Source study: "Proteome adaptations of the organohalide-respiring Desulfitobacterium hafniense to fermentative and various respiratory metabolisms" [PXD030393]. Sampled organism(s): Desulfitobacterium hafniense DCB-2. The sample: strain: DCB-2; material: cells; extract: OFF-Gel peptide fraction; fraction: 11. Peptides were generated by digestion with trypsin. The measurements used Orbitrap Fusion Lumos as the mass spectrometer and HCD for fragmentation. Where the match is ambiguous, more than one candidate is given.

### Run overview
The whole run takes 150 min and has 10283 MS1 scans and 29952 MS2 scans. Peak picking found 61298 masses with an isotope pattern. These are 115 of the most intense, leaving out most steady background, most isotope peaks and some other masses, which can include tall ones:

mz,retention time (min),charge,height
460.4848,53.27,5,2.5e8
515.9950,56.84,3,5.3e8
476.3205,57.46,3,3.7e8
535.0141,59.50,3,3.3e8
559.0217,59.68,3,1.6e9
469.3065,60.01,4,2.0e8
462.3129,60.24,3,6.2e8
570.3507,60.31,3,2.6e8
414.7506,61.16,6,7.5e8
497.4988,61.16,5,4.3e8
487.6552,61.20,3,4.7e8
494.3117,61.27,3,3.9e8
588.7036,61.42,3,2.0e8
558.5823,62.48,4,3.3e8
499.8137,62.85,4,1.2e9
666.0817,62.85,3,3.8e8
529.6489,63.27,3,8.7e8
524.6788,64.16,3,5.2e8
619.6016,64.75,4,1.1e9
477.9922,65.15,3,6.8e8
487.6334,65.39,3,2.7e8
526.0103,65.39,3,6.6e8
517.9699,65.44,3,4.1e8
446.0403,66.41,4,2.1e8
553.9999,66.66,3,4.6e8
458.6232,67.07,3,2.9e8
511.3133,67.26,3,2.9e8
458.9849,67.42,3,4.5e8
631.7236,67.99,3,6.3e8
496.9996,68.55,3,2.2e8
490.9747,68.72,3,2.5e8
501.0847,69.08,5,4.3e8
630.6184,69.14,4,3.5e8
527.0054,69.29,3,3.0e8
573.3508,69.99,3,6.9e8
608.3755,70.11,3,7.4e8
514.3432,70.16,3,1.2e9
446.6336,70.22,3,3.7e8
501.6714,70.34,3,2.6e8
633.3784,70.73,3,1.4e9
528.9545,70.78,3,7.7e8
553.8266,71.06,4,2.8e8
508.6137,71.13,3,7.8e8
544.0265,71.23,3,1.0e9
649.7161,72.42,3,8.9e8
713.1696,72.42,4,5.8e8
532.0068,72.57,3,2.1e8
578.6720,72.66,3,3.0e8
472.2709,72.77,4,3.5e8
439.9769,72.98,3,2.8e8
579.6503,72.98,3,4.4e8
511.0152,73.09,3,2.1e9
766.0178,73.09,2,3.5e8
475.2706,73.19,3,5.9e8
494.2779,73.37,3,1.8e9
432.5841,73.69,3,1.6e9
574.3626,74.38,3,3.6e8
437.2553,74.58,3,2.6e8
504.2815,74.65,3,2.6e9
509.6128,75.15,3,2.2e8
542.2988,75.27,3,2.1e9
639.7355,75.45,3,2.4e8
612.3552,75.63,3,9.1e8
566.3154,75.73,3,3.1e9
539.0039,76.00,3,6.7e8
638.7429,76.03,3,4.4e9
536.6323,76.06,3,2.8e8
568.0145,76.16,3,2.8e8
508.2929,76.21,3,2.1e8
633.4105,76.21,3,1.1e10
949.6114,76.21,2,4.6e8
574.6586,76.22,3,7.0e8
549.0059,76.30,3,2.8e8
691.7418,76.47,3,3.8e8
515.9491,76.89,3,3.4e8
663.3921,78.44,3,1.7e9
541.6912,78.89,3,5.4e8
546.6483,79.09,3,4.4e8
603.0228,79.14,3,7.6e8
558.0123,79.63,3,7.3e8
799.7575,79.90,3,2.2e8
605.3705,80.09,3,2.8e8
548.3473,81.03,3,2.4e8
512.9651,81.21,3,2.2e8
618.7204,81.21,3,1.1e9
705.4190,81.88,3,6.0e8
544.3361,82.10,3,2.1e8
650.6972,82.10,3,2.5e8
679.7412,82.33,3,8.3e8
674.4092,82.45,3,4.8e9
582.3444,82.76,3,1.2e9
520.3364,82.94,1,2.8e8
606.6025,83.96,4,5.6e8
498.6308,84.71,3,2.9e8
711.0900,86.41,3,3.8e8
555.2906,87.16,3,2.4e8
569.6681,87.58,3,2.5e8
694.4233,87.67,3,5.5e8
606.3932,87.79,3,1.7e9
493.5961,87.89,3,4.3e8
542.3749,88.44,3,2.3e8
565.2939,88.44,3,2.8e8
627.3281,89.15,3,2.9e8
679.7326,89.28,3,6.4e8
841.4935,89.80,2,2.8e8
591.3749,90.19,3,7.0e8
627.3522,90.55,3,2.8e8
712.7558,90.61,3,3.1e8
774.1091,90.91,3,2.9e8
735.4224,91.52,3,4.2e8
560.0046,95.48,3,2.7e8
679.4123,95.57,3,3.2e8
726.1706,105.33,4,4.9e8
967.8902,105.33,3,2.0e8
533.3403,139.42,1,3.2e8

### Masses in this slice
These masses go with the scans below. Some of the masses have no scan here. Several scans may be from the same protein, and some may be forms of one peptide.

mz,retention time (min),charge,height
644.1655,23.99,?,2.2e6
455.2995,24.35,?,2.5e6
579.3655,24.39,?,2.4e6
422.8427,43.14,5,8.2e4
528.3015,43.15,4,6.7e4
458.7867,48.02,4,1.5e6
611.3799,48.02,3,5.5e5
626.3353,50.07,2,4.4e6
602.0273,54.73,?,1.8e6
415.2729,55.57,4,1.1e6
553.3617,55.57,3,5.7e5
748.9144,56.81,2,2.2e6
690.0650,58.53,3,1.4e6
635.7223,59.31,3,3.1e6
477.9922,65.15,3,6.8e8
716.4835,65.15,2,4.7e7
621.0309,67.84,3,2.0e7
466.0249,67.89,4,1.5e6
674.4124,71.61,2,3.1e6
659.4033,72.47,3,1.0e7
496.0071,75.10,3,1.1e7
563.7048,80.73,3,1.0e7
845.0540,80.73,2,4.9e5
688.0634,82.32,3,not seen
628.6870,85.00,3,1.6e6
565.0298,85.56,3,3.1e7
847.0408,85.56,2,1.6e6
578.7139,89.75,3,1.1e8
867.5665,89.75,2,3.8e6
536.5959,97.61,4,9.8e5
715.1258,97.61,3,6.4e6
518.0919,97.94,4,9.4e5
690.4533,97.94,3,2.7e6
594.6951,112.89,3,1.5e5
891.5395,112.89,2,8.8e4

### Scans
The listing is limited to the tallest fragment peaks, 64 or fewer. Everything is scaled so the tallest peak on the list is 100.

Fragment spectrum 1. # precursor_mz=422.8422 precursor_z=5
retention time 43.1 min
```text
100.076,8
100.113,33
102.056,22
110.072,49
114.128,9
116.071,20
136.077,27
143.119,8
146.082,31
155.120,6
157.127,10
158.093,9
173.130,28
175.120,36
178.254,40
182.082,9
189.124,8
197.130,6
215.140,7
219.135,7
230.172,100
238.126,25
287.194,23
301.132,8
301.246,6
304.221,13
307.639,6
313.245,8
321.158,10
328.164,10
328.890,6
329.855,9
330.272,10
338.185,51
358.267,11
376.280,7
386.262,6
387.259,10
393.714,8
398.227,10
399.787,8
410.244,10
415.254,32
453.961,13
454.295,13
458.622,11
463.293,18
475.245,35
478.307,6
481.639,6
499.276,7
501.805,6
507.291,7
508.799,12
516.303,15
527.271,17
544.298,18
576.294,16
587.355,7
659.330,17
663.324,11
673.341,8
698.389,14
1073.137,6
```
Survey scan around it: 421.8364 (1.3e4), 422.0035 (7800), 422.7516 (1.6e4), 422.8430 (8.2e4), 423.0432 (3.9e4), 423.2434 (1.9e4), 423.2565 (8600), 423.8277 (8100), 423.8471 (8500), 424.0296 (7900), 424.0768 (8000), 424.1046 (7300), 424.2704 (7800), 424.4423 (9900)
Top hit: [+229.1629]-GQEEK[+229.1629]K[+229.1629]M[+15.9949]THYR
Match probability: 98%
Lower-ranked matches: none in contention
From: Rubrerythrin (Dhaf_2235, B8FSQ7)
Marked peaks: [(230.172, "intact tag"), (338.185, "y2"), (110.072, "imm(H)"), (175.120, "y1"), (475.245, "y3"), (415.254, "b2"), (136.077, "imm(Y)"), (238.126, "y3++"), (287.194, "b1"), (102.056, "imm(E)"), (544.298, "b3"), (463.293, "b6+++"), (527.271, "b3-NH3"), (659.330, "y5-CH4SO"), (576.294, "y4"), (516.303, "a3"), (398.227, "b2-NH3"), (321.158, "y2-NH3"), (387.259, "a2"), (158.093, "y1-NH3"), (673.341, "b4"), (301.132, "internal-HY"), (507.291, "b5-NH3++")]

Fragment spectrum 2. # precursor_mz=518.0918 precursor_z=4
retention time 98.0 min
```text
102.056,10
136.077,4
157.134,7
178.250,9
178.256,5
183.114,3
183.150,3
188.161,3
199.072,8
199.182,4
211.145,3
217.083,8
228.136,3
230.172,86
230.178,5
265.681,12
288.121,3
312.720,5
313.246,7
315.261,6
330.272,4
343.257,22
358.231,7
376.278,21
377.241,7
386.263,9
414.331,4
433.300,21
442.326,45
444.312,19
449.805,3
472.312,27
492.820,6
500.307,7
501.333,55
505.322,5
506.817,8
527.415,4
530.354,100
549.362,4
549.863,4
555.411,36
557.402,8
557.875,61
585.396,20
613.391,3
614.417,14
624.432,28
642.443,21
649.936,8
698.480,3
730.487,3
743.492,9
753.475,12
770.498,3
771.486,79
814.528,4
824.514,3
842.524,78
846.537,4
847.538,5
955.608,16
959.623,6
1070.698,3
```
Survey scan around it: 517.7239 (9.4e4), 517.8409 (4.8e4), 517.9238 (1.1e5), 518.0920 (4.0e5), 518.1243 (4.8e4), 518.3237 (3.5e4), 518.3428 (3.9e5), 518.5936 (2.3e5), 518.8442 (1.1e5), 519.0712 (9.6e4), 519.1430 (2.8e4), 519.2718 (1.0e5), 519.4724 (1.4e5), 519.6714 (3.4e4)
Top hit: [+229.1629]-IVISEAILNK[+229.1629]PGK[+229.1629]
Match probability: 99%
Lower-ranked matches: none in contention
From: Diguanylate cyclase and metal dependent phosphohydrolase (Dhaf_2264, B8FST4)
Marked peaks: [(530.354, "y3"), (230.172, "intact tag"), (771.486, "b5"), (842.524, "b6"), (557.875, "y6++"), (501.333, "y5++"), (442.326, "b2"), (555.411, "b3"), (624.432, "b4-H2O"), (472.312, "internal-NK[+229.1629]"), (343.257, "b1"), (376.278, "y1"), (642.443, "b4"), (433.300, "y2"), (585.396, "internal-LNK[+229.1629]"), (444.312, "y4++"), (955.608, "b7"), (614.417, "y7++"), (265.681, "y3++"), (753.475, "b5-H2O"), (102.056, "imm(E)"), (743.492, "a5"), (199.072, "internal-SE-H2O"), (649.936, "y8++"), (217.083, "internal-SE"), (315.261, "a1"), (492.820, "y5-NH3++"), (847.538, "b12++"), (414.331, "a2"), (814.528, "a6"), (549.863, "y6-NH3++ isotope"), (549.362, "y6-NH3++"), (527.415, "a3"), (824.514, "b6-H2O"), (770.498, "b10++"), (288.121, "internal-SEA"), (228.136, "internal-LN"), (698.480, "internal-ILNK[+229.1629]")]

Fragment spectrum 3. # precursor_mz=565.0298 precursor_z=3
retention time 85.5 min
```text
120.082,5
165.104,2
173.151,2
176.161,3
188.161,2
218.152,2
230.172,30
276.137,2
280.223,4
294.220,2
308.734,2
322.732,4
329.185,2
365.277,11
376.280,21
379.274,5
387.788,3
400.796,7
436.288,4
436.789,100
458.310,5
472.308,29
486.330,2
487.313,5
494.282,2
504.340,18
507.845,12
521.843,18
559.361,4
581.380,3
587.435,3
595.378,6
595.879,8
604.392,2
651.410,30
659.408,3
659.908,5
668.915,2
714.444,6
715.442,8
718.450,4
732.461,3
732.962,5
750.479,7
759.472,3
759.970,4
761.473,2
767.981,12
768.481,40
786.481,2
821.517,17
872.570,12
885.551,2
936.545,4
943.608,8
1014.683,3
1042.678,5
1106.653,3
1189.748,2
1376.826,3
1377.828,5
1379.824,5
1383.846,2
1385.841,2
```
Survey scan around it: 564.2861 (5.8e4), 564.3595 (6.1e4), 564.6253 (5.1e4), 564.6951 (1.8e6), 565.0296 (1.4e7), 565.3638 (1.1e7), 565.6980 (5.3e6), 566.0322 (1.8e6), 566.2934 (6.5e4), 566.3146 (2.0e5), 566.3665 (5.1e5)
Top hit: [+229.1629]-K[+229.1629]GLDAVFQK[+229.1629]
Match probability: 99%
Lower-ranked matches: none in contention
From: Protein-export membrane protein SecG (Dhaf_4714, B8FXV8)
Marked peaks: [(436.789, "b4++"), (651.410, "y3"), (230.172, "intact tag"), (472.308, "b5++"), (376.280, "y1"), (504.340, "y2"), (521.843, "b6++"), (821.517, "y5"), (872.570, "b4"), (943.608, "b5"), (595.879, "b7++ isotope"), (750.479, "y4"), (595.378, "b7++"), (487.313, "y2-NH3"), (120.082, "imm(F)"), (1042.678, "b6"), (379.274, "b3++"), (322.732, "b2++"), (559.361, "prec-NH3+++"), (936.545, "y6"), (1106.653, "y8"), (659.408, "b8++"), (587.435, "b1"), (1014.683, "a6"), (1189.748, "b7"), (294.220, "b1++"), (486.330, "y2-H2O"), (276.137, "internal-FQ")]

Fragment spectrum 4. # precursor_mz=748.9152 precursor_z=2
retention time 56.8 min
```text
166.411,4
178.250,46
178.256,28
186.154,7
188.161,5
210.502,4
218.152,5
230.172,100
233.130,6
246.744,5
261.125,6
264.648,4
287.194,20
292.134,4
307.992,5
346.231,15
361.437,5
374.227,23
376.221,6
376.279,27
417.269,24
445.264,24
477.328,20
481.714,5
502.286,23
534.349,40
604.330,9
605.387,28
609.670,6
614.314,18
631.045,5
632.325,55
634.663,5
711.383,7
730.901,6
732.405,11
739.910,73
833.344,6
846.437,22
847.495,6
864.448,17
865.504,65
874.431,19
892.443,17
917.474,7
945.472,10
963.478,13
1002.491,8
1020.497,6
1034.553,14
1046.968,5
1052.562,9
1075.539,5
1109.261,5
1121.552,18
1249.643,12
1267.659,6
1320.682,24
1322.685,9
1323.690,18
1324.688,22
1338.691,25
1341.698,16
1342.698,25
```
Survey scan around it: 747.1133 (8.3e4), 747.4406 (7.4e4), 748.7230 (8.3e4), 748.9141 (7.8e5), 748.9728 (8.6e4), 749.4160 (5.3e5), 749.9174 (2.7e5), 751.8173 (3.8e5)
Top hit: not identified

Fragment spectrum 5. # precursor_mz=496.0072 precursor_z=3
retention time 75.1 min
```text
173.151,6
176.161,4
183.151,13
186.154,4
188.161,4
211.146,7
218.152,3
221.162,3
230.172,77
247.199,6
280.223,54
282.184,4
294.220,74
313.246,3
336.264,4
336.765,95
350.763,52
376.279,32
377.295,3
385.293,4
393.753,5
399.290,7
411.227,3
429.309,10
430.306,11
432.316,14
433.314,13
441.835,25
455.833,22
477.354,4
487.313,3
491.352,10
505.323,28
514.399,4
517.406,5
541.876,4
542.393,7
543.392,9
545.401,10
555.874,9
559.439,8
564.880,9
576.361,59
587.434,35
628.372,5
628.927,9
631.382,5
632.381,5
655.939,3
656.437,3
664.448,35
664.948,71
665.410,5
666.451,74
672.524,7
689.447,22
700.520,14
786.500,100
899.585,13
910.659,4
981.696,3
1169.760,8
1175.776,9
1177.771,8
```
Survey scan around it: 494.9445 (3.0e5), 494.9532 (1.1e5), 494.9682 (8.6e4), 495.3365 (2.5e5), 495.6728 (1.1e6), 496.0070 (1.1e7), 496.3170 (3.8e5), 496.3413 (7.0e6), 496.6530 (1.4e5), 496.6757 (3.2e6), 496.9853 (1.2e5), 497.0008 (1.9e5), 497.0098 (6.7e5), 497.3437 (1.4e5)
Top hit: [+229.1629]-K[+229.1629]IPLAEK[+229.1629]
Match probability: 99%
Lower-ranked matches: none in contention
From: Putative PAS/PAC sensor protein (Dhaf_4433, B8FVN6)
Marked peaks: [(786.500, "y5"), (230.172, "intact tag"), (294.220, "b1++"), (576.361, "y3"), (350.763, "b2++"), (587.434, "b1"), (376.279, "y1"), (505.323, "y2"), (455.833, "b4++"), (689.447, "y4"), (700.520, "b2"), (899.585, "y6"), (183.151, "internal-IP-CO"), (491.352, "b5++"), (555.874, "b6++"), (559.439, "a1"), (399.290, "b3++"), (672.524, "a2"), (211.146, "internal-IP"), (393.753, "y5++"), (910.659, "b4"), (282.184, "internal-PLA"), (981.696, "b5"), (411.227, "internal-PLAE"), (487.313, "y2-H2O")]

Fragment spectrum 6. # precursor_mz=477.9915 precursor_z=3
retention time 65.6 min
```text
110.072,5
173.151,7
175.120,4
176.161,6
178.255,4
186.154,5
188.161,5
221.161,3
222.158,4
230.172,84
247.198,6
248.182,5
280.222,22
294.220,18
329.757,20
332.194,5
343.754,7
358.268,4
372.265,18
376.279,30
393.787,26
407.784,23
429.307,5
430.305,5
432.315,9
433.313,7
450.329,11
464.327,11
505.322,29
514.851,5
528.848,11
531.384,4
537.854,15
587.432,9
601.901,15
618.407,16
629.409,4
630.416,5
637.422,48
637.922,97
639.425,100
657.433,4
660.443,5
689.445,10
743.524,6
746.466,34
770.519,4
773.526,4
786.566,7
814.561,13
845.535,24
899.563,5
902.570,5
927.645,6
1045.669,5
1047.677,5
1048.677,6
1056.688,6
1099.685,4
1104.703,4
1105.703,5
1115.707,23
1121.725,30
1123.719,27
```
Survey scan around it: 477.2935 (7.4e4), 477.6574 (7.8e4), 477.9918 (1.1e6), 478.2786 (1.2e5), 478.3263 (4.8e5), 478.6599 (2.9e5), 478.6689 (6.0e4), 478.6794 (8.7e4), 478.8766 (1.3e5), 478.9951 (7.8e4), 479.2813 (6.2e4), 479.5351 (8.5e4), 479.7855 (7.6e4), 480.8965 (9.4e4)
Top hit: [+229.1629]-K[+229.1629]VGAIEK[+229.1629]
Match probability: 99%
Lower-ranked matches: none in contention
From: Rubrerythrin (Dhaf_2235, B8FSQ7)
Marked peaks: [(230.172, "intact tag"), (746.466, "y5"), (376.279, "y1"), (505.322, "y2"), (845.535, "y6"), (407.784, "b4++"), (372.265, "b3++"), (294.220, "b1++"), (618.407, "y3"), (814.561, "b4"), (528.848, "b6++"), (464.327, "b5++"), (689.445, "y4"), (587.432, "b1"), (343.754, "b2++"), (786.566, "a4"), (743.524, "b3"), (927.645, "b5"), (1056.688, "b6"), (358.268, "y1-H2O")]

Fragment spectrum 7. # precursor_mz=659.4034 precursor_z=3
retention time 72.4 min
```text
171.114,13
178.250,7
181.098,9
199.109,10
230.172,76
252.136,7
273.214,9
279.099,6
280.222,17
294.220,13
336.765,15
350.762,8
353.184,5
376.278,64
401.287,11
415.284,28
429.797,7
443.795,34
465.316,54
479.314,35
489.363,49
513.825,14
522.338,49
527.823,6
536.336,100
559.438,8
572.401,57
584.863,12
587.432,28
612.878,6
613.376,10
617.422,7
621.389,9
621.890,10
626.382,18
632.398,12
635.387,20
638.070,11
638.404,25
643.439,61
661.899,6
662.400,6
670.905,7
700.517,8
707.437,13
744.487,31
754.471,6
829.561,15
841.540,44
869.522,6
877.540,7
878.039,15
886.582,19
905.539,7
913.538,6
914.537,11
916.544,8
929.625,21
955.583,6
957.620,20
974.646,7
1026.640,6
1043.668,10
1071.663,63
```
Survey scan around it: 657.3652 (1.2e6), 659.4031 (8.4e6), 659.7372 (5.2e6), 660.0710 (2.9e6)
Top hit: [+229.1629]-K[+229.1629]IEGANPTAM[+15.9949]LK[+229.1629]
Match probability: 99%
Lower-ranked matches: none in contention
From: Peptidase M24 (Dhaf_4587, B8FWU0)
Marked peaks: [(536.336, "b6++"), (230.172, "intact tag"), (376.278, "y1"), (1071.663, "b6"), (643.439, "y4-CH4SO"), (572.401, "y3-CH4SO"), (489.363, "y2"), (841.540, "y6-CH4SO"), (479.314, "b5++"), (443.795, "b4++"), (744.487, "y5-CH4SO"), (587.432, "b1"), (415.284, "b3++"), (638.404, "prec-CH4SO+++ isotope"), (929.625, "a5"), (957.620, "b5"), (635.387, "b8++"), (886.582, "b4"), (626.382, "b8-H2O++"), (829.561, "b3"), (171.114, "internal-PT-CO"), (294.220, "b1++"), (707.437, "y4"), (584.863, "b7++"), (638.070, "prec-CH4SO+++"), (1043.668, "a6"), (199.109, "internal-PT"), (181.098, "internal-PT-H2O"), (700.517, "b2"), (559.438, "a1"), (350.762, "b2++"), (905.539, "y6"), (670.905, "b9++"), (662.400, "b9-H2O++ isotope"), (527.823, "b6-NH3++"), (955.583, "y7-CH4SO"), (661.899, "b9-H2O++")]

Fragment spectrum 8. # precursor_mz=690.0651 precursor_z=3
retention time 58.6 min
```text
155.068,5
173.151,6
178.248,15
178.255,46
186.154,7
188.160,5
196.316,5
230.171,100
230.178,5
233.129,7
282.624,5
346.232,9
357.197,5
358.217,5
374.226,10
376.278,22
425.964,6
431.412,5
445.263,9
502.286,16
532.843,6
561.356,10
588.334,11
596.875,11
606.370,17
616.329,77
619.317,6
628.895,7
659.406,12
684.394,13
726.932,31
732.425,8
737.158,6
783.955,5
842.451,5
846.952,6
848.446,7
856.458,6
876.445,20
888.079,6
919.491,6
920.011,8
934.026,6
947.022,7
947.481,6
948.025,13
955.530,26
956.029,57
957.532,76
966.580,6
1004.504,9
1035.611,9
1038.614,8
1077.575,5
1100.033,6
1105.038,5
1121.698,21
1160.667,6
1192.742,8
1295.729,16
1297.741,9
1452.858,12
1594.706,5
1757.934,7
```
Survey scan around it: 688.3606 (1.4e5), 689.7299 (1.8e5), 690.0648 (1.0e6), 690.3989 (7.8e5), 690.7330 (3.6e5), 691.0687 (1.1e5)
Top hit: [+229.1629]-GSAGNPYAGTK[+229.1629]TEK[+229.1629]
Match probability: 99%
Lower-ranked matches: none in contention
From: Rubrerythrin (Dhaf_2235, B8FSQ7)
Marked peaks: [(230.171, "intact tag"), (616.329, "b5"), (726.932, "y9++"), (376.278, "y1"), (1121.698, "y6"), (876.445, "b7"), (606.370, "y3"), (502.286, "b4"), (684.394, "prec-NH3+++"), (1452.858, "y9"), (596.875, "y7++"), (588.334, "a5"), (374.226, "b2"), (561.356, "y6++"), (1004.504, "b9"), (445.263, "b3"), (346.232, "a2"), (1192.742, "y7"), (848.446, "a7"), (846.952, "b13++"), (947.481, "b8"), (919.491, "a8"), (532.843, "y5++"), (783.955, "y10++")]

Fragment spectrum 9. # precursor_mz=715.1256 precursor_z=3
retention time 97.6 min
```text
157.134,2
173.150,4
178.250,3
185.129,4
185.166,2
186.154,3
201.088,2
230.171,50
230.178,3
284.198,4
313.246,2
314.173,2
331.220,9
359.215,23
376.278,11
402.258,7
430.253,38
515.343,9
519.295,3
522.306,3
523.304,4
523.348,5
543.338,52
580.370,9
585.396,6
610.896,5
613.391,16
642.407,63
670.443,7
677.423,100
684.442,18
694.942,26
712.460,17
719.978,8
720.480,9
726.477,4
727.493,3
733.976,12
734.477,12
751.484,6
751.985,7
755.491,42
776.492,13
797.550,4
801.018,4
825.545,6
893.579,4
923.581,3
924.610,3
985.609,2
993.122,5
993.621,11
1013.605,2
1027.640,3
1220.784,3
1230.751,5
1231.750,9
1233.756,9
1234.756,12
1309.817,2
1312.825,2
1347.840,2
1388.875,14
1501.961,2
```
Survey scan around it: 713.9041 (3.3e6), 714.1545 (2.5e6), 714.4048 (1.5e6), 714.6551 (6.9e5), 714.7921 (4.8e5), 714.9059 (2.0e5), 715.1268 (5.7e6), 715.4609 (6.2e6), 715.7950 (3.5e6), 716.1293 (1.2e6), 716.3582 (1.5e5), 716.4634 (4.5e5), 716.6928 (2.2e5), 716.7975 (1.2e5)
Top hit: [+229.1629]-EAIVIPASK[+229.1629]VPGFK[+229.1629]
Match probability: 99%
Lower-ranked matches: none in contention
From: Histone family protein DNA-binding protein (Dhaf_0135, B8FZC1)
Marked peaks: [(677.423, "y4"), (642.407, "b4"), (543.338, "b3"), (230.171, "intact tag"), (755.491, "b5"), (430.253, "b2"), (694.942, "y9++"), (359.215, "b1"), (684.442, "b9++"), (712.460, "internal-PASK[+229.1629]V"), (613.391, "internal-PASK[+229.1629]"), (1388.875, "y9"), (776.492, "y5"), (734.477, "b10++ isotope"), (733.976, "b10++"), (376.278, "y1"), (331.220, "a1"), (580.370, "y3"), (515.343, "a3"), (402.258, "a2"), (751.985, "y10++ isotope"), (751.484, "y10++"), (523.348, "y2"), (610.896, "y7++"), (284.198, "internal-AIV"), (801.018, "y11++"), (185.129, "internal-AI"), (727.493, "a5"), (1220.784, "y7"), (923.581, "b7"), (157.134, "internal-AI-CO"), (1501.961, "y10")]

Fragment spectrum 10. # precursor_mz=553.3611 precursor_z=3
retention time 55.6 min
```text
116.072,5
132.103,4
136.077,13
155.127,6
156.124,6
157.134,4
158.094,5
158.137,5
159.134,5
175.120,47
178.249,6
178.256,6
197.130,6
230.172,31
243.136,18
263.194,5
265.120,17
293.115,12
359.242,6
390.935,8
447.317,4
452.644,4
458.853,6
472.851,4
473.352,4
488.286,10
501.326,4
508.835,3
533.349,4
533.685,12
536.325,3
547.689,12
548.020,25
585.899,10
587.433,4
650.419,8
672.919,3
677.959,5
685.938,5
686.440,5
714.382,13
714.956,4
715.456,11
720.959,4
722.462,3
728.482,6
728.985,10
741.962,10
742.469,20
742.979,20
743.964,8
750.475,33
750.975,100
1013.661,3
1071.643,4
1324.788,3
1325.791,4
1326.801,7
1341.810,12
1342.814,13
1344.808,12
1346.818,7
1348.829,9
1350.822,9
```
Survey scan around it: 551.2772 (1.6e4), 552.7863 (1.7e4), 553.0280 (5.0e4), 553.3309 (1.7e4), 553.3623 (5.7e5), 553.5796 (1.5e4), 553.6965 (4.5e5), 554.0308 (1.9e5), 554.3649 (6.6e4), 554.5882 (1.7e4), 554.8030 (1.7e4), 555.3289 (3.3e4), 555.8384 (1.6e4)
Top hit: [+229.1629]-K[+229.1629]K[+229.1629]PEQ[+0.9840]ALR
Match probability: 99%
Lower-ranked matches: none in contention
From: Methyl-accepting chemotaxis sensory transducer (Dhaf_4393, B8FVJ6)
Marked peaks: [(175.120, "y1"), (230.172, "intact tag"), (714.382, "y6"), (547.689, "prec-NH3+++"), (488.286, "y4"), (585.899, "b4++"), (650.419, "b5++"), (359.242, "y3"), (158.094, "y1-NH3"), (686.440, "b6++ isotope"), (685.938, "b6++"), (587.433, "b1"), (473.352, "b2++ isotope"), (472.851, "b2++"), (1071.643, "y7"), (536.325, "y7++")]

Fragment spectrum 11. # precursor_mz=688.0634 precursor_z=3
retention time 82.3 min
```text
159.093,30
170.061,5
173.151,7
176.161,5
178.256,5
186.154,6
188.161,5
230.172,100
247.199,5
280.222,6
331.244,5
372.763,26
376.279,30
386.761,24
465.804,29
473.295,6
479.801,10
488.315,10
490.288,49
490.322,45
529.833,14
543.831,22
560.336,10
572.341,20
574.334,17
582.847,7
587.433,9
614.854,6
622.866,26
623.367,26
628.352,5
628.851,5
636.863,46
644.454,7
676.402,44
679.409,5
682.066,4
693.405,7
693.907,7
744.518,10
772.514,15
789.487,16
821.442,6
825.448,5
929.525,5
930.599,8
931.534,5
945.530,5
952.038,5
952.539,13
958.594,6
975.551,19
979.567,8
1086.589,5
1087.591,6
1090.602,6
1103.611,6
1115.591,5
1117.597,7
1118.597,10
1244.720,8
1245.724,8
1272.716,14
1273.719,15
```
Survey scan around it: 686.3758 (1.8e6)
Top hit: [+229.1629]-K[+229.1629]GQWQGEIWNK[+229.1629] via the M+1 peak
Match probability: 90%
Lower-ranked matches: none in contention
From: Putative PAS/PAC sensor protein (Dhaf_4433, B8FVN6)
Marked peaks: [(230.172, "intact tag"), (636.863, "b7++"), (490.322, "y2"), (676.402, "y3"), (376.279, "y1"), (159.093, "imm(W)"), (386.761, "b3++"), (543.831, "b5++"), (572.341, "b6++"), (975.551, "y6"), (789.487, "y4"), (772.514, "b3"), (1273.719, "b7 isotope"), (1272.716, "b7"), (744.518, "a3"), (479.801, "b4++"), (587.433, "b1"), (1245.724, "a7 isotope"), (1244.720, "a7"), (930.599, "a4"), (693.907, "b8++ isotope"), (644.454, "b2"), (693.405, "b8++"), (958.594, "b4"), (473.295, "y2-NH3"), (1087.591, "y7-NH3 isotope"), (1103.611, "y7"), (628.851, "b7-NH3++ isotope"), (628.352, "b7-NH3++"), (1086.589, "y7-NH3"), (682.066, "prec-NH3+++")]

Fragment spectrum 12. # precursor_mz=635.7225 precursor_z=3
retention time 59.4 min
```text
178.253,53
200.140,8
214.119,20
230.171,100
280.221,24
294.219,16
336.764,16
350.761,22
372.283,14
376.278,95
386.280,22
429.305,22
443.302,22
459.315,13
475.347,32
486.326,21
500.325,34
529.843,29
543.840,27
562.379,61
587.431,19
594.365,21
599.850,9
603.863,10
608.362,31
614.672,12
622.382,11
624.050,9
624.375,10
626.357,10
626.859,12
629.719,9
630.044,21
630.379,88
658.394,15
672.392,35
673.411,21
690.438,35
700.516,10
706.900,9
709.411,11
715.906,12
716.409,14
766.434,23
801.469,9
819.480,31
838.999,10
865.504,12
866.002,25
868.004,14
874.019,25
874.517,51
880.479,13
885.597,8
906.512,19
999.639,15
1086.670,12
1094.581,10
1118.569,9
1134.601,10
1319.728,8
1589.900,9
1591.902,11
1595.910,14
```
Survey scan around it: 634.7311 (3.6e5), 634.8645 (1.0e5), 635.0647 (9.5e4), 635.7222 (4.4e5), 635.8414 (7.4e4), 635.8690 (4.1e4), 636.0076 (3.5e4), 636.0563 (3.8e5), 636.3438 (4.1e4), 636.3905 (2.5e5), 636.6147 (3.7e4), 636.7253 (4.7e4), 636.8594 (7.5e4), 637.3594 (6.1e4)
Top hit: [+229.1629]-K[+229.1629]LANNSEQSVK[+229.1629]
Match probability: 99%
Lower-ranked matches: none in contention
From: Methyl-accepting chemotaxis sensory transducer (Dhaf_4393, B8FVJ6)
Marked peaks: [(230.171, "intact tag"), (376.278, "y1"), (562.379, "y3"), (672.392, "b8++"), (690.438, "y4"), (500.325, "b5++"), (475.347, "y2"), (608.362, "b7++"), (819.480, "y5"), (543.840, "b6++"), (350.761, "b2++"), (386.280, "b3++"), (443.302, "b4++"), (673.411, "y4-NH3"), (630.044, "prec-NH3+++"), (906.512, "y6"), (587.431, "b1"), (294.219, "b1++"), (999.639, "b5"), (716.409, "b9++ isotope"), (715.906, "b9++"), (1086.670, "b6"), (1134.601, "y8"), (700.516, "b2"), (801.469, "y5-H2O"), (629.719, "prec-H2O+++"), (706.900, "b9-H2O++"), (599.850, "b7-NH3++"), (885.597, "b4")]

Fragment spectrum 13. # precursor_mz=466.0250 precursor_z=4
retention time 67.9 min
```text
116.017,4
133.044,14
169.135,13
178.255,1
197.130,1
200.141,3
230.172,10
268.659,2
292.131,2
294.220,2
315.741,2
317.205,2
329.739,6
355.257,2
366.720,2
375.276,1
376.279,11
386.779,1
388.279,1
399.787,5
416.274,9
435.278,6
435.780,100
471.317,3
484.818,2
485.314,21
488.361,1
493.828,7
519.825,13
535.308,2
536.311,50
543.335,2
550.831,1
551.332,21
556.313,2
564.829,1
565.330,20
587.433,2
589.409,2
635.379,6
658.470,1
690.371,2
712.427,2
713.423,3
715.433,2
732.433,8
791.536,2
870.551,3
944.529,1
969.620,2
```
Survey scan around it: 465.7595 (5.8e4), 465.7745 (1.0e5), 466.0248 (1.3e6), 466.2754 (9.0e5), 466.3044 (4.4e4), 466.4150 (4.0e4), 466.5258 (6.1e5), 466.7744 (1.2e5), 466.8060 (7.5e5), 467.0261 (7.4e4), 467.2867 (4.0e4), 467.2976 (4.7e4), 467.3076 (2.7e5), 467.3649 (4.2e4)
Top hit: [+229.1629]-K[+229.1629]APDVC[+57.0215]PVC[+57.0215]K[+229.1629]
Match probability: 99%
Lower-ranked matches: none in contention
From: Rubrerythrin (Dhaf_2235, B8FSQ7)
Marked peaks: [(435.780, "b4++"), (536.311, "y2"), (485.314, "b5++"), (565.330, "b6++"), (133.044, "imm(C(cam))"), (169.135, "internal-PV-CO"), (376.279, "y1"), (230.172, "intact tag"), (732.433, "y4"), (635.379, "y3"), (329.739, "b2++"), (870.551, "b4"), (366.720, "y4++"), (294.220, "b1++"), (268.659, "y2++"), (969.620, "b5"), (587.433, "b1"), (197.130, "internal-PV"), (658.470, "b2")]

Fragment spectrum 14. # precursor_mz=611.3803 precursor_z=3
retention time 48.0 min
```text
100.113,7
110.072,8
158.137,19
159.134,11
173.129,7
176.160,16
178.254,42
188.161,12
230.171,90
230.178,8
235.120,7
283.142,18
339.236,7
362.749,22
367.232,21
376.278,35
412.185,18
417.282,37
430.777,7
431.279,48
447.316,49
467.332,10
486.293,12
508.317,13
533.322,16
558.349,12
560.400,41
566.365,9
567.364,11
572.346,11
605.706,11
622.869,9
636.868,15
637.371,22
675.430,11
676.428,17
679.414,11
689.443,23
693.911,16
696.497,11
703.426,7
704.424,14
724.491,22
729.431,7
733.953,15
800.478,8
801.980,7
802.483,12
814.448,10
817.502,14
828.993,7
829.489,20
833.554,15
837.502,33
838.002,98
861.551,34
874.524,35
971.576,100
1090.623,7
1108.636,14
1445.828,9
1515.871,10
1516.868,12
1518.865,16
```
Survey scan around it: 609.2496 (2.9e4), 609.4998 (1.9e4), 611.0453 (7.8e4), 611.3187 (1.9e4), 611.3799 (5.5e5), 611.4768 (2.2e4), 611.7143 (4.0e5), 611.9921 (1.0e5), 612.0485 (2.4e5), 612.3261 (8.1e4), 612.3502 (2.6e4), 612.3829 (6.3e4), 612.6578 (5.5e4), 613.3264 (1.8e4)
Top hit: [+229.1629]-HK[+229.1629]HPGQELAK[+229.1629]
Match probability: 99%
Lower-ranked matches: none in contention
From: ABC transporter related (Dhaf_0043, B8FY07)
Marked peaks: [(971.576, "y7"), (230.171, "intact tag"), (447.316, "y2"), (431.279, "b3++"), (560.400, "y3"), (376.278, "y1"), (874.524, "y6"), (861.551, "b3"), (689.443, "y4"), (637.371, "b7++ isotope"), (724.491, "b2"), (362.749, "b2++"), (367.232, "b1"), (283.142, "internal-PGQ"), (412.185, "internal-PGQE"), (636.868, "b7++"), (833.554, "a3"), (817.502, "y5"), (1108.636, "y8"), (508.317, "b5++"), (486.293, "y7++"), (572.346, "b6++"), (696.497, "a2"), (605.706, "prec-NH3+++"), (800.478, "y5-NH3"), (110.072, "imm(H)"), (235.120, "internal-HP"), (339.236, "a1"), (1090.623, "y8-H2O")]

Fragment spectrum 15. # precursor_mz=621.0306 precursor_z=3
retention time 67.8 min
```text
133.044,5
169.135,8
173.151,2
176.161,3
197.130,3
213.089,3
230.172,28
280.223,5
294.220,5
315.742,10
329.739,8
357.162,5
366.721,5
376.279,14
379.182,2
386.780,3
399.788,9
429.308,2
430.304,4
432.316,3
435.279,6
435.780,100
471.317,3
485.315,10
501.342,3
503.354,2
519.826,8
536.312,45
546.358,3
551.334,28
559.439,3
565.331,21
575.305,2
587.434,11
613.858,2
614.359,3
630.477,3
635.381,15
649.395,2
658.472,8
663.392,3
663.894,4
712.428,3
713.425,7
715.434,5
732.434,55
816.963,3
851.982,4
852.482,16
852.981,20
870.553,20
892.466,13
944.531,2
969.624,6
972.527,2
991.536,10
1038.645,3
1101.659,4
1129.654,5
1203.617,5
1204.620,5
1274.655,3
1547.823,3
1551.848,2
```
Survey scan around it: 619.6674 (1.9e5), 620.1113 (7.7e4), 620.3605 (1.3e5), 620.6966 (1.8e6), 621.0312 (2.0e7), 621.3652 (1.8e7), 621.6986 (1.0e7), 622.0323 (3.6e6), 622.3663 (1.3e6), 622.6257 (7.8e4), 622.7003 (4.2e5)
The same neutral mass as scan 13, at another charge and at about the same time. Recurring here: that scan's b5, b5++, b6++, y1, y2, y3, y4 and y4++.
Top hit: [+229.1629]-K[+229.1629]APDVC[+57.0215]PVC[+57.0215]K[+229.1629]
Match probability: 99%
Lower-ranked matches: none in contention
From: Rubrerythrin (Dhaf_2235, B8FSQ7)
Marked peaks: [(435.780, "b4++"), (732.434, "y4"), (536.312, "y2"), (230.172, "intact tag"), (565.331, "b6++"), (870.553, "b4"), (635.381, "y3"), (376.279, "y1"), (892.466, "y5"), (587.434, "b1"), (991.536, "y6"), (485.315, "b5++"), (658.472, "b2"), (329.739, "b2++"), (169.135, "internal-PV-CO"), (969.624, "b5"), (1204.620, "y8 isotope"), (294.220, "b1++"), (366.721, "y4++"), (357.162, "internal-VC[+57.0215]P"), (1203.617, "y8"), (1129.654, "b6"), (133.044, "imm(C(cam))"), (1101.659, "a6"), (663.894, "b8++ isotope"), (197.130, "internal-PV"), (213.089, "internal-PD"), (663.392, "b8++"), (630.477, "a2"), (614.359, "b7++ isotope"), (559.439, "a1"), (1274.655, "y9"), (613.858, "b7++")]

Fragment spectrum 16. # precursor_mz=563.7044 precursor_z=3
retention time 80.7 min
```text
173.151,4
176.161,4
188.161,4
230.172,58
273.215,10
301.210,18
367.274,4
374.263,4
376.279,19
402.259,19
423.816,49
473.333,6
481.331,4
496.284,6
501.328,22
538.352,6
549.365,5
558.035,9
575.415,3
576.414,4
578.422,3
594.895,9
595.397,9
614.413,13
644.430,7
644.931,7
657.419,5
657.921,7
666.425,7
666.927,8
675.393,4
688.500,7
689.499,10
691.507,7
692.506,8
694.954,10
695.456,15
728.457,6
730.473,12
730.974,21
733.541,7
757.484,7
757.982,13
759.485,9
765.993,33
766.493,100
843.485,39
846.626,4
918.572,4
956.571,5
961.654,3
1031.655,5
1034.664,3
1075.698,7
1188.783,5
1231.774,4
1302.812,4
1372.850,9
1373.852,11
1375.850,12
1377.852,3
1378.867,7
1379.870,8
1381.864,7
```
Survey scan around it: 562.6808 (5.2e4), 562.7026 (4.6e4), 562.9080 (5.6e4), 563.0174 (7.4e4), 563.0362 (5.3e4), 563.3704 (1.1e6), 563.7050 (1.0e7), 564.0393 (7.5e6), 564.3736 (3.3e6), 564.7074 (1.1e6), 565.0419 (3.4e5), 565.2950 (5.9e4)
Top hit: [+229.1629]-ATVLNDIK[+229.1629]K[+229.1629]
Match probability: 99%
Lower-ranked matches: none in contention
From: Radical SAM domain protein (Dhaf_4178, B8FTU4)
Marked peaks: [(230.172, "intact tag"), (423.816, "y3++"), (843.485, "b6"), (501.328, "b3"), (376.279, "y1"), (402.259, "b2"), (301.210, "b1"), (695.456, "y8++ isotope"), (614.413, "b4"), (694.954, "y8++"), (273.215, "a1"), (595.397, "y6++ isotope"), (558.035, "prec-NH3+++"), (594.895, "y6++"), (733.541, "y2"), (1075.698, "y5"), (644.931, "y7++ isotope"), (644.430, "y7++"), (657.921, "b8++ isotope"), (473.333, "a3"), (728.457, "b5"), (538.352, "y5++"), (657.419, "b8++"), (956.571, "b7"), (1188.783, "y6"), (481.331, "y4++"), (846.626, "y3"), (374.263, "a2"), (367.274, "y2++"), (961.654, "y4")]

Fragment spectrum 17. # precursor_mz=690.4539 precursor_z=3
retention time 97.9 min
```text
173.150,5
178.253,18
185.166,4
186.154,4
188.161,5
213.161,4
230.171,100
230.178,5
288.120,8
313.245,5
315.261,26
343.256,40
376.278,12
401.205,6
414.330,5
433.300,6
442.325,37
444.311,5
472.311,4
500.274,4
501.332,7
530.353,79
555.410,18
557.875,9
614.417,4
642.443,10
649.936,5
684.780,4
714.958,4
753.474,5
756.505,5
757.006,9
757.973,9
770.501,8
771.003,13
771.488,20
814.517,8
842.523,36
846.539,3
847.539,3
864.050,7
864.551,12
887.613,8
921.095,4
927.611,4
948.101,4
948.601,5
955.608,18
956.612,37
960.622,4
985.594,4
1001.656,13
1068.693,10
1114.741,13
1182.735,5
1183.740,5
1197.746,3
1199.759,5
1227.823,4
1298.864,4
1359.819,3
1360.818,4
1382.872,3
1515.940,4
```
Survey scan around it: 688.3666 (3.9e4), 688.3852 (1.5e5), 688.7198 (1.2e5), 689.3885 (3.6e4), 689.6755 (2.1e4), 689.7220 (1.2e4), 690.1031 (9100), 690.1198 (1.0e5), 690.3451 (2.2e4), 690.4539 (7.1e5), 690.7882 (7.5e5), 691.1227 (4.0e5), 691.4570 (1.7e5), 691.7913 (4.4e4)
Same neutral mass as scan 2, in a different charge state and at about the same time. Shared peaks include that scan's y1, y2, y3, y4++, y5++, y6++, y7++ and y8++.
Top hit: [+229.1629]-IVISEAILNK[+229.1629]PGK[+229.1629]
Match probability: 99%
Lower-ranked matches: none in contention
From: Diguanylate cyclase and metal dependent phosphohydrolase (Dhaf_2264, B8FST4)
Marked peaks: [(230.171, "intact tag"), (530.353, "y3"), (343.256, "b1"), (442.325, "b2"), (842.523, "b6"), (315.261, "a1"), (771.488, "b5"), (555.410, "b3"), (955.608, "b7"), (1114.741, "y6"), (1001.656, "y5"), (771.003, "b10++ isotope"), (864.551, "y12++ isotope"), (376.278, "y1"), (642.443, "b4"), (1068.693, "b8"), (757.973, "y10++"), (557.875, "y6++"), (887.613, "y4"), (288.120, "internal-SEA"), (814.517, "y11++"), (770.501, "b10++"), (501.332, "y5++"), (864.050, "y12++"), (433.300, "y2"), (401.205, "internal-ISEA"), (444.311, "y4++"), (649.936, "y8++"), (1183.740, "b9 isotope"), (414.330, "a2"), (753.474, "b5-H2O"), (1182.735, "b9"), (614.417, "y7++"), (185.166, "internal-VI-CO"), (213.161, "internal-VI"), (472.311, "internal-NK[+229.1629]"), (684.780, "prec-NH3+++"), (1298.864, "y8"), (1227.823, "y7"), (927.611, "a7"), (847.539, "b12++")]

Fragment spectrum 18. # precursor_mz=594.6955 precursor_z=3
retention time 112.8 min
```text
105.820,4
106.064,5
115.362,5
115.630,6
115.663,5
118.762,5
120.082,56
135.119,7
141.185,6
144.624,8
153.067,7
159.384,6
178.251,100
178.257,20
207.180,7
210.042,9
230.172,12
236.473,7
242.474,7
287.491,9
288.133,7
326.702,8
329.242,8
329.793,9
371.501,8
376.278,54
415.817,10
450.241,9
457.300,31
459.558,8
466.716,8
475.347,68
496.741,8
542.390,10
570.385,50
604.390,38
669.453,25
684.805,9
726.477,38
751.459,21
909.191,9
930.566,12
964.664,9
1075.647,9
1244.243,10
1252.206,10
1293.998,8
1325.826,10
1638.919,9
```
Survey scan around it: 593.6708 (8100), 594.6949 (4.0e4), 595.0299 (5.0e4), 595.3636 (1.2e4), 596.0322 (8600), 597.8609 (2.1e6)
Top hit: [+229.1629]-VQLVGFGTFEVK[+229.1629]
Match probability: 99%
Lower-ranked matches: none in contention
From: Histone family protein DNA-binding protein (Dhaf_0135, B8FZC1)
Marked peaks: [(475.347, "y2"), (120.082, "imm(F)"), (376.278, "y1"), (570.385, "b3"), (726.477, "b5"), (604.390, "y3"), (457.300, "b2"), (669.453, "b4"), (751.459, "y4"), (930.566, "b7"), (230.172, "intact tag"), (542.390, "a3"), (329.242, "b1")]

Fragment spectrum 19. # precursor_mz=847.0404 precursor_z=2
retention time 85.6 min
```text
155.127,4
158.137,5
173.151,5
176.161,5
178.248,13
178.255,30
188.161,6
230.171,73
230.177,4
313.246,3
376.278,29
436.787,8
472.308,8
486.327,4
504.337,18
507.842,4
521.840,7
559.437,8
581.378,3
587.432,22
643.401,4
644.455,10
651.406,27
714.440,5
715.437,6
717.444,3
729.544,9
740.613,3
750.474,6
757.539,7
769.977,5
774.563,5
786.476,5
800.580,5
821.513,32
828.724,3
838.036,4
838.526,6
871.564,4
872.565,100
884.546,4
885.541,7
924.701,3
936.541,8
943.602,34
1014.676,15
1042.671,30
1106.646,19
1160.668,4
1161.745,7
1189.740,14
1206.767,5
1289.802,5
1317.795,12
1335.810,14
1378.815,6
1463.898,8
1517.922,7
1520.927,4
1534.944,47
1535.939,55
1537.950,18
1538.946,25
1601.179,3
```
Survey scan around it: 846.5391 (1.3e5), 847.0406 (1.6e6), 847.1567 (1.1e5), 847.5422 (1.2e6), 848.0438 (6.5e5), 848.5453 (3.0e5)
The same neutral mass as scan 3, in a different charge state and at about the same time. Shared peaks include scan 3's b7, y1, y2, y3, y4, y5, y6 and y8.
Top hit: [+229.1629]-K[+229.1629]GLDAVFQK[+229.1629]
Match probability: 99%
Lower-ranked matches: none in contention
From: Protein-export membrane protein SecG (Dhaf_4714, B8FXV8)
Marked peaks: [(872.565, "b4"), (230.171, "intact tag"), (943.602, "b5"), (821.513, "y5"), (1042.671, "b6"), (376.278, "y1"), (651.406, "y3"), (587.432, "b1"), (1106.646, "y8"), (504.337, "y2"), (1014.676, "a6"), (1189.740, "b7"), (1317.795, "b8"), (644.455, "b2"), (729.544, "a3"), (472.308, "b5++"), (559.437, "a1"), (936.541, "y6"), (436.787, "b4++"), (1161.745, "a7"), (757.539, "b3"), (521.840, "b6++"), (750.474, "y4"), (838.526, "prec-NH3++"), (1289.802, "a8"), (838.036, "prec-H2O++"), (486.327, "y2-H2O")]

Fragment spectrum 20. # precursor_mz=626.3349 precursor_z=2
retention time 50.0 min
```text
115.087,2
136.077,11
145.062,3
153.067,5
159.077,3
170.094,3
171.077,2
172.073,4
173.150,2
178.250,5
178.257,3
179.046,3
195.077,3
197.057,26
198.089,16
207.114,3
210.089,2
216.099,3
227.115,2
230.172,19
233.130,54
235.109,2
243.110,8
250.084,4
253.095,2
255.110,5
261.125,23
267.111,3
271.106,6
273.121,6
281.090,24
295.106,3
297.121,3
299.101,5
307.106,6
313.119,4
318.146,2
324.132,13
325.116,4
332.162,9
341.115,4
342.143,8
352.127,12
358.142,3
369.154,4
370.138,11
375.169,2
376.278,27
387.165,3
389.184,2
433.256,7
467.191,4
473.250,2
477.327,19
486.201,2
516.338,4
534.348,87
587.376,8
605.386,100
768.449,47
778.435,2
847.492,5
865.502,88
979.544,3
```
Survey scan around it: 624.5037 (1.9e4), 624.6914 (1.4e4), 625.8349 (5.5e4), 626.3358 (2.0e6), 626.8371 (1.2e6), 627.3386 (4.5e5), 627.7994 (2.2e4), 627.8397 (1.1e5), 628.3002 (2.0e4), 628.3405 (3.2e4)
Top hit: GSAGNPYAGTK[+229.1629]
Match probability: 99%
Lower-ranked matches: none in contention
From: Rubrerythrin (Dhaf_2235, B8FSQ7)
Marked peaks: [(605.386, "y4"), (865.502, "y6"), (534.348, "y3"), (233.130, "internal-PY-CO"), (768.449, "y5"), (376.278, "y1"), (261.125, "internal-PY"), (230.172, "intact tag"), (477.327, "y2"), (198.089, "b3-H2O"), (370.138, "b5-NH3"), (136.077, "imm(Y)"), (332.162, "internal-PYA"), (243.110, "internal-AGN"), (587.376, "y4-H2O"), (433.256, "y6++"), (273.121, "b4"), (255.110, "b4-H2O"), (847.492, "y6-H2O"), (172.073, "internal-GN"), (467.191, "b6-NH3"), (516.338, "y3-H2O"), (369.154, "b5-H2O"), (207.114, "internal-YA-CO"), (387.165, "b5"), (216.099, "b3"), (159.077, "internal-SA"), (145.062, "b2"), (979.544, "y7"), (235.109, "internal-YA"), (389.184, "internal-PYAG"), (375.169, "internal-NPY")]

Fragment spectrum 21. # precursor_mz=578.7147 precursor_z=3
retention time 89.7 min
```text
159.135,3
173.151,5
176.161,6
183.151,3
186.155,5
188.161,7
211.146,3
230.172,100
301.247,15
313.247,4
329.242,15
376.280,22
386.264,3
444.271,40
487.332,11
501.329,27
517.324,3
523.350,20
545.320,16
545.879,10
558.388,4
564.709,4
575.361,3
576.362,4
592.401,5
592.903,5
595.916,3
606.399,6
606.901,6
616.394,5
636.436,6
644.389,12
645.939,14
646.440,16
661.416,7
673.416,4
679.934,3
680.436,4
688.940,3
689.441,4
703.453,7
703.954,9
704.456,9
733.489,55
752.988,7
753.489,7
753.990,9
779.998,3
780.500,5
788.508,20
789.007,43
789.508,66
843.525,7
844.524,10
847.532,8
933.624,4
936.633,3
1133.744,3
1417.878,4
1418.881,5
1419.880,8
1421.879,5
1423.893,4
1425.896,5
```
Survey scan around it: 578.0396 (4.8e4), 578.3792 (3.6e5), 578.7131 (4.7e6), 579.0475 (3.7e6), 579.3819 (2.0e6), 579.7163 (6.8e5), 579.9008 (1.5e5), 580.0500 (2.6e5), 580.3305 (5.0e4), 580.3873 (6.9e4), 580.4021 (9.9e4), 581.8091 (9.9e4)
Top hit: [+229.1629]-VDTVK[+229.1629]PLFK[+229.1629]
Match probability: 99%
Lower-ranked matches: none in contention
From: Glutamate--tRNA ligase (gltX, Q250Q8)
Marked peaks: [(230.172, "intact tag"), (733.489, "y4"), (444.271, "b2"), (501.329, "b5++"), (376.280, "y1"), (523.350, "y2"), (646.440, "y7++ isotope"), (545.320, "b3"), (329.242, "b1"), (301.247, "a1"), (645.939, "y7++"), (644.389, "b4"), (545.879, "y5++"), (704.456, "y8++ 2nd isotope"), (703.954, "y8++ isotope"), (703.453, "y8++"), (606.901, "b7++ isotope"), (606.399, "b7++"), (636.436, "y3"), (616.394, "a4"), (558.388, "internal-TVK[+229.1629]"), (680.436, "b8++ isotope"), (673.416, "internal-DTVK[+229.1629]"), (517.324, "a3"), (679.934, "b8++")]

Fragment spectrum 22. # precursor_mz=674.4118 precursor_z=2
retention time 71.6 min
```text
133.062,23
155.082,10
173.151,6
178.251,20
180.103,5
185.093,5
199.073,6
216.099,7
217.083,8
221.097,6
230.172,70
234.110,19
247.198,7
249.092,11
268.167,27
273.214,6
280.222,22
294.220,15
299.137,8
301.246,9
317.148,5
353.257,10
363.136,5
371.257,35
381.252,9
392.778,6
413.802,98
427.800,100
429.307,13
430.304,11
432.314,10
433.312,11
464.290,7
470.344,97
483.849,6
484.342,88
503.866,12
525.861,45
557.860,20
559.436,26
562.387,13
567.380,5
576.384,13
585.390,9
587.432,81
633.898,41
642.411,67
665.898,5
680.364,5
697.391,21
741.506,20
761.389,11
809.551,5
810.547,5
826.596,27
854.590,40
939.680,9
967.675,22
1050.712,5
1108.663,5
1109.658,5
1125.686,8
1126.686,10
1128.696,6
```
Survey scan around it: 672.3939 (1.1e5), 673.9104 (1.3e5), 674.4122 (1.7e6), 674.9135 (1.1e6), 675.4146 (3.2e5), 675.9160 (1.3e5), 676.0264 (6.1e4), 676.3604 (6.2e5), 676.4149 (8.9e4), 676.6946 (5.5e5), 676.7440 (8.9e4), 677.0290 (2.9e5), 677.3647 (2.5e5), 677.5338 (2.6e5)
Top hit: [+229.1629]-K[+229.1629]PGLIM[+15.9949]TN
Match probability: 99%
Lower-ranked matches: none in contention
From: Phosphopentomutase (deoB, B8FPN5)
Marked peaks: [(427.800, "b4++"), (484.342, "b5++"), (587.432, "b1"), (230.172, "intact tag"), (642.411, "prec-CH4SO++"), (854.590, "b4"), (826.596, "a4"), (268.167, "internal-PGL"), (559.436, "a1"), (133.062, "y1"), (967.675, "b5"), (697.391, "y7-CH4SO"), (741.506, "b3"), (557.860, "b6++"), (234.110, "y2"), (761.389, "y7"), (381.252, "internal-PGLI"), (939.680, "a5"), (217.083, "y2-NH3"), (216.099, "y2-H2O"), (665.898, "prec-NH3++"), (363.136, "y3-H2O"), (1050.712, "b6-CH4SO"), (317.148, "y3-CH4SO")]

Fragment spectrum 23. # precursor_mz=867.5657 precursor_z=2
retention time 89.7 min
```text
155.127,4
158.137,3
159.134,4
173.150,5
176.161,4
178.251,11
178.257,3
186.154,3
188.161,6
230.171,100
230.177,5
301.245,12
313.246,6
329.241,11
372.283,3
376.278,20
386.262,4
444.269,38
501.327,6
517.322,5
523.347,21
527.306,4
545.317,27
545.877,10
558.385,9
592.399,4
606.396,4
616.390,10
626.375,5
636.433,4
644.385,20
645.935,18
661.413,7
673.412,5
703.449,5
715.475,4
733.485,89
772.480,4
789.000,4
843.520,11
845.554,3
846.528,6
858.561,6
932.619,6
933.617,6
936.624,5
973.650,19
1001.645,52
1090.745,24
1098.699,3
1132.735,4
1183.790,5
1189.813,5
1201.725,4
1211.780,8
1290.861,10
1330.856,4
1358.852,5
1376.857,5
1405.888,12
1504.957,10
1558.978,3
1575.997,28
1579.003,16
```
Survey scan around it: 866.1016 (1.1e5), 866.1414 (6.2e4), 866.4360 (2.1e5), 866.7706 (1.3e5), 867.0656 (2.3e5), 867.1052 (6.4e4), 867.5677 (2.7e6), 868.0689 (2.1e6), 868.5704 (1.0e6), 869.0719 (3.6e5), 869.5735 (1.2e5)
Same neutral mass as scan 21, in a different charge state and at about the same time. The peaks in common include that scan's b7++, y1, y2, y3, y4, y5++, y7++ and y8++.
Top hit: [+229.1629]-VDTVK[+229.1629]PLFK[+229.1629]
Match probability: 99%
Lower-ranked matches: none in contention
From: Glutamate--tRNA ligase (gltX, Q250Q8)
Marked peaks: [(230.171, "intact tag"), (733.485, "y4"), (1001.645, "b5"), (444.269, "b2"), (545.317, "b3"), (1090.745, "y5"), (523.347, "y2"), (376.278, "y1"), (644.385, "b4"), (973.650, "a5"), (645.935, "y7++"), (1405.888, "y8"), (301.245, "a1"), (329.241, "b1"), (616.390, "a4"), (1290.861, "y7"), (545.877, "y5++"), (558.385, "internal-TVK[+229.1629]"), (1211.780, "b7"), (858.561, "prec-H2O++"), (501.327, "b5++"), (517.322, "a3"), (1183.790, "a7"), (626.375, "b4-H2O"), (1189.813, "y6"), (1358.852, "b8"), (673.412, "internal-DTVK[+229.1629]"), (703.449, "y8++"), (1330.856, "a8"), (606.396, "b7++"), (636.433, "y3"), (527.306, "b3-H2O"), (715.475, "y4-H2O"), (1098.699, "b6")]

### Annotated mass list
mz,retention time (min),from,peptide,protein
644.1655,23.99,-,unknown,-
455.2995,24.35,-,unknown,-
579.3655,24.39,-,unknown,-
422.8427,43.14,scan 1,[+229.1629]-GQEEK[+229.1629]K[+229.1629]M[+15.9949]THYR,Rubrerythrin (B8FSQ7)
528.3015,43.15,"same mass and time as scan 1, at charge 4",[+229.1629]-GQEEK[+229.1629]K[+229.1629]M[+15.9949]THYR,Rubrerythrin (B8FSQ7)
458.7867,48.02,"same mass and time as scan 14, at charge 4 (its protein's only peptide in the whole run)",[+229.1629]-HK[+229.1629]HPGQELAK[+229.1629],ABC transporter related (B8FY07) (rests on one peptide)
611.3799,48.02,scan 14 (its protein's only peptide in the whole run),[+229.1629]-HK[+229.1629]HPGQELAK[+229.1629],ABC transporter related (B8FY07) (rests on one peptide)
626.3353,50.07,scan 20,GSAGNPYAGTK[+229.1629],Rubrerythrin (B8FSQ7)
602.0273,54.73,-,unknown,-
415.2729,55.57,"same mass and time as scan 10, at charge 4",[+229.1629]-K[+229.1629]K[+229.1629]PEQ[+0.9840]ALR,Methyl-accepting chemotaxis sensory transducer (B8FVJ6)
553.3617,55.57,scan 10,[+229.1629]-K[+229.1629]K[+229.1629]PEQ[+0.9840]ALR,Methyl-accepting chemotaxis sensory transducer (B8FVJ6)
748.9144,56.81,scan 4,unknown,-
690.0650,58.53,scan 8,[+229.1629]-GSAGNPYAGTK[+229.1629]TEK[+229.1629],Rubrerythrin (B8FSQ7)
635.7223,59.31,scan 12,[+229.1629]-K[+229.1629]LANNSEQSVK[+229.1629],Methyl-accepting chemotaxis sensory transducer (B8FVJ6)
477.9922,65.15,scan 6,[+229.1629]-K[+229.1629]VGAIEK[+229.1629],Rubrerythrin (B8FSQ7)
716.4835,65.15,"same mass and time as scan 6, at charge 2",[+229.1629]-K[+229.1629]VGAIEK[+229.1629],Rubrerythrin (B8FSQ7)
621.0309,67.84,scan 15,[+229.1629]-K[+229.1629]APDVC[+57.0215]PVC[+57.0215]K[+229.1629],Rubrerythrin (B8FSQ7)
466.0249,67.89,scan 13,[+229.1629]-K[+229.1629]APDVC[+57.0215]PVC[+57.0215]K[+229.1629],Rubrerythrin (B8FSQ7)
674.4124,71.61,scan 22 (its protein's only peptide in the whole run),[+229.1629]-K[+229.1629]PGLIM[+15.9949]TN,deoB (rests on one peptide)
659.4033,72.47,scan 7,[+229.1629]-K[+229.1629]IEGANPTAM[+15.9949]LK[+229.1629],Peptidase M24 (B8FWU0)
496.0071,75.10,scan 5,[+229.1629]-K[+229.1629]IPLAEK[+229.1629],Putative PAS/PAC sensor protein (B8FVN6)
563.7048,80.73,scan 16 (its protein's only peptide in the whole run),[+229.1629]-ATVLNDIK[+229.1629]K[+229.1629],Radical SAM domain protein (B8FTU4) (rests on one peptide)
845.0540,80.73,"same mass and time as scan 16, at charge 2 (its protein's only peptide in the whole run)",[+229.1629]-ATVLNDIK[+229.1629]K[+229.1629],Radical SAM domain protein (B8FTU4) (rests on one peptide)
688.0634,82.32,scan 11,[+229.1629]-K[+229.1629]GQWQGEIWNK[+229.1629] via the M+1 peak,Putative PAS/PAC sensor protein (B8FVN6)
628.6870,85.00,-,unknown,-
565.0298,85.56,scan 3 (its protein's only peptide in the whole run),[+229.1629]-K[+229.1629]GLDAVFQK[+229.1629],Protein-export membrane protein SecG (B8FXV8) (rests on one peptide)
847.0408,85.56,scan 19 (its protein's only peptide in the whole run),[+229.1629]-K[+229.1629]GLDAVFQK[+229.1629],Protein-export membrane protein SecG (B8FXV8) (rests on one peptide)
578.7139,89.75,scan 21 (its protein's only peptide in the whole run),[+229.1629]-VDTVK[+229.1629]PLFK[+229.1629],gltX (rests on one peptide)
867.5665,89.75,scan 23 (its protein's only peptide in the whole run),[+229.1629]-VDTVK[+229.1629]PLFK[+229.1629],gltX (rests on one peptide)
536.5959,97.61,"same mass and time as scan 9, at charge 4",[+229.1629]-EAIVIPASK[+229.1629]VPGFK[+229.1629],Histone family protein DNA-binding protein (B8FZC1)
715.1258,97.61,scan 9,[+229.1629]-EAIVIPASK[+229.1629]VPGFK[+229.1629],Histone family protein DNA-binding protein (B8FZC1)
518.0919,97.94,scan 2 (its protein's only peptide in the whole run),[+229.1629]-IVISEAILNK[+229.1629]PGK[+229.1629],Diguanylate cyclase and metal dependent phosphohydrolase (B8FST4) (rests on one peptide)
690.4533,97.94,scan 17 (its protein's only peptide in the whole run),[+229.1629]-IVISEAILNK[+229.1629]PGK[+229.1629],Diguanylate cyclase and metal dependent phosphohydrolase (B8FST4) (rests on one peptide)
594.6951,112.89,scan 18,[+229.1629]-VQLVGFGTFEVK[+229.1629],Histone family protein DNA-binding protein (B8FZC1)
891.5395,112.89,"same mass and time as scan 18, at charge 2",[+229.1629]-VQLVGFGTFEVK[+229.1629],Histone family protein DNA-binding protein (B8FZC1)

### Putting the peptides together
- Scans 1, 6, 8, 13, 15 and 20: 5 peptides of Rubrerythrin (Dhaf_2235, B8FSQ7). These scans cover residues 167-177, 212-225, 324-330 and 370-379 of its 392 residues.
- Scans 5 and 11: 2 peptides of Putative PAS/PAC sensor protein (Dhaf_4433, B8FVN6). These scans cover residues 95-105 and 228-234 of its 370 residues.
- Scans 9 and 18: 2 peptides of Histone family protein DNA-binding protein (Dhaf_0135, B8FZC1). These scans cover residues 42-53 and 67-80 of its 91 residues.
- Scans 10 and 12: 2 peptides of Methyl-accepting chemotaxis sensory transducer (Dhaf_4393, B8FVJ6). These scans cover residues 129-136 and 312-322 of its 415 residues.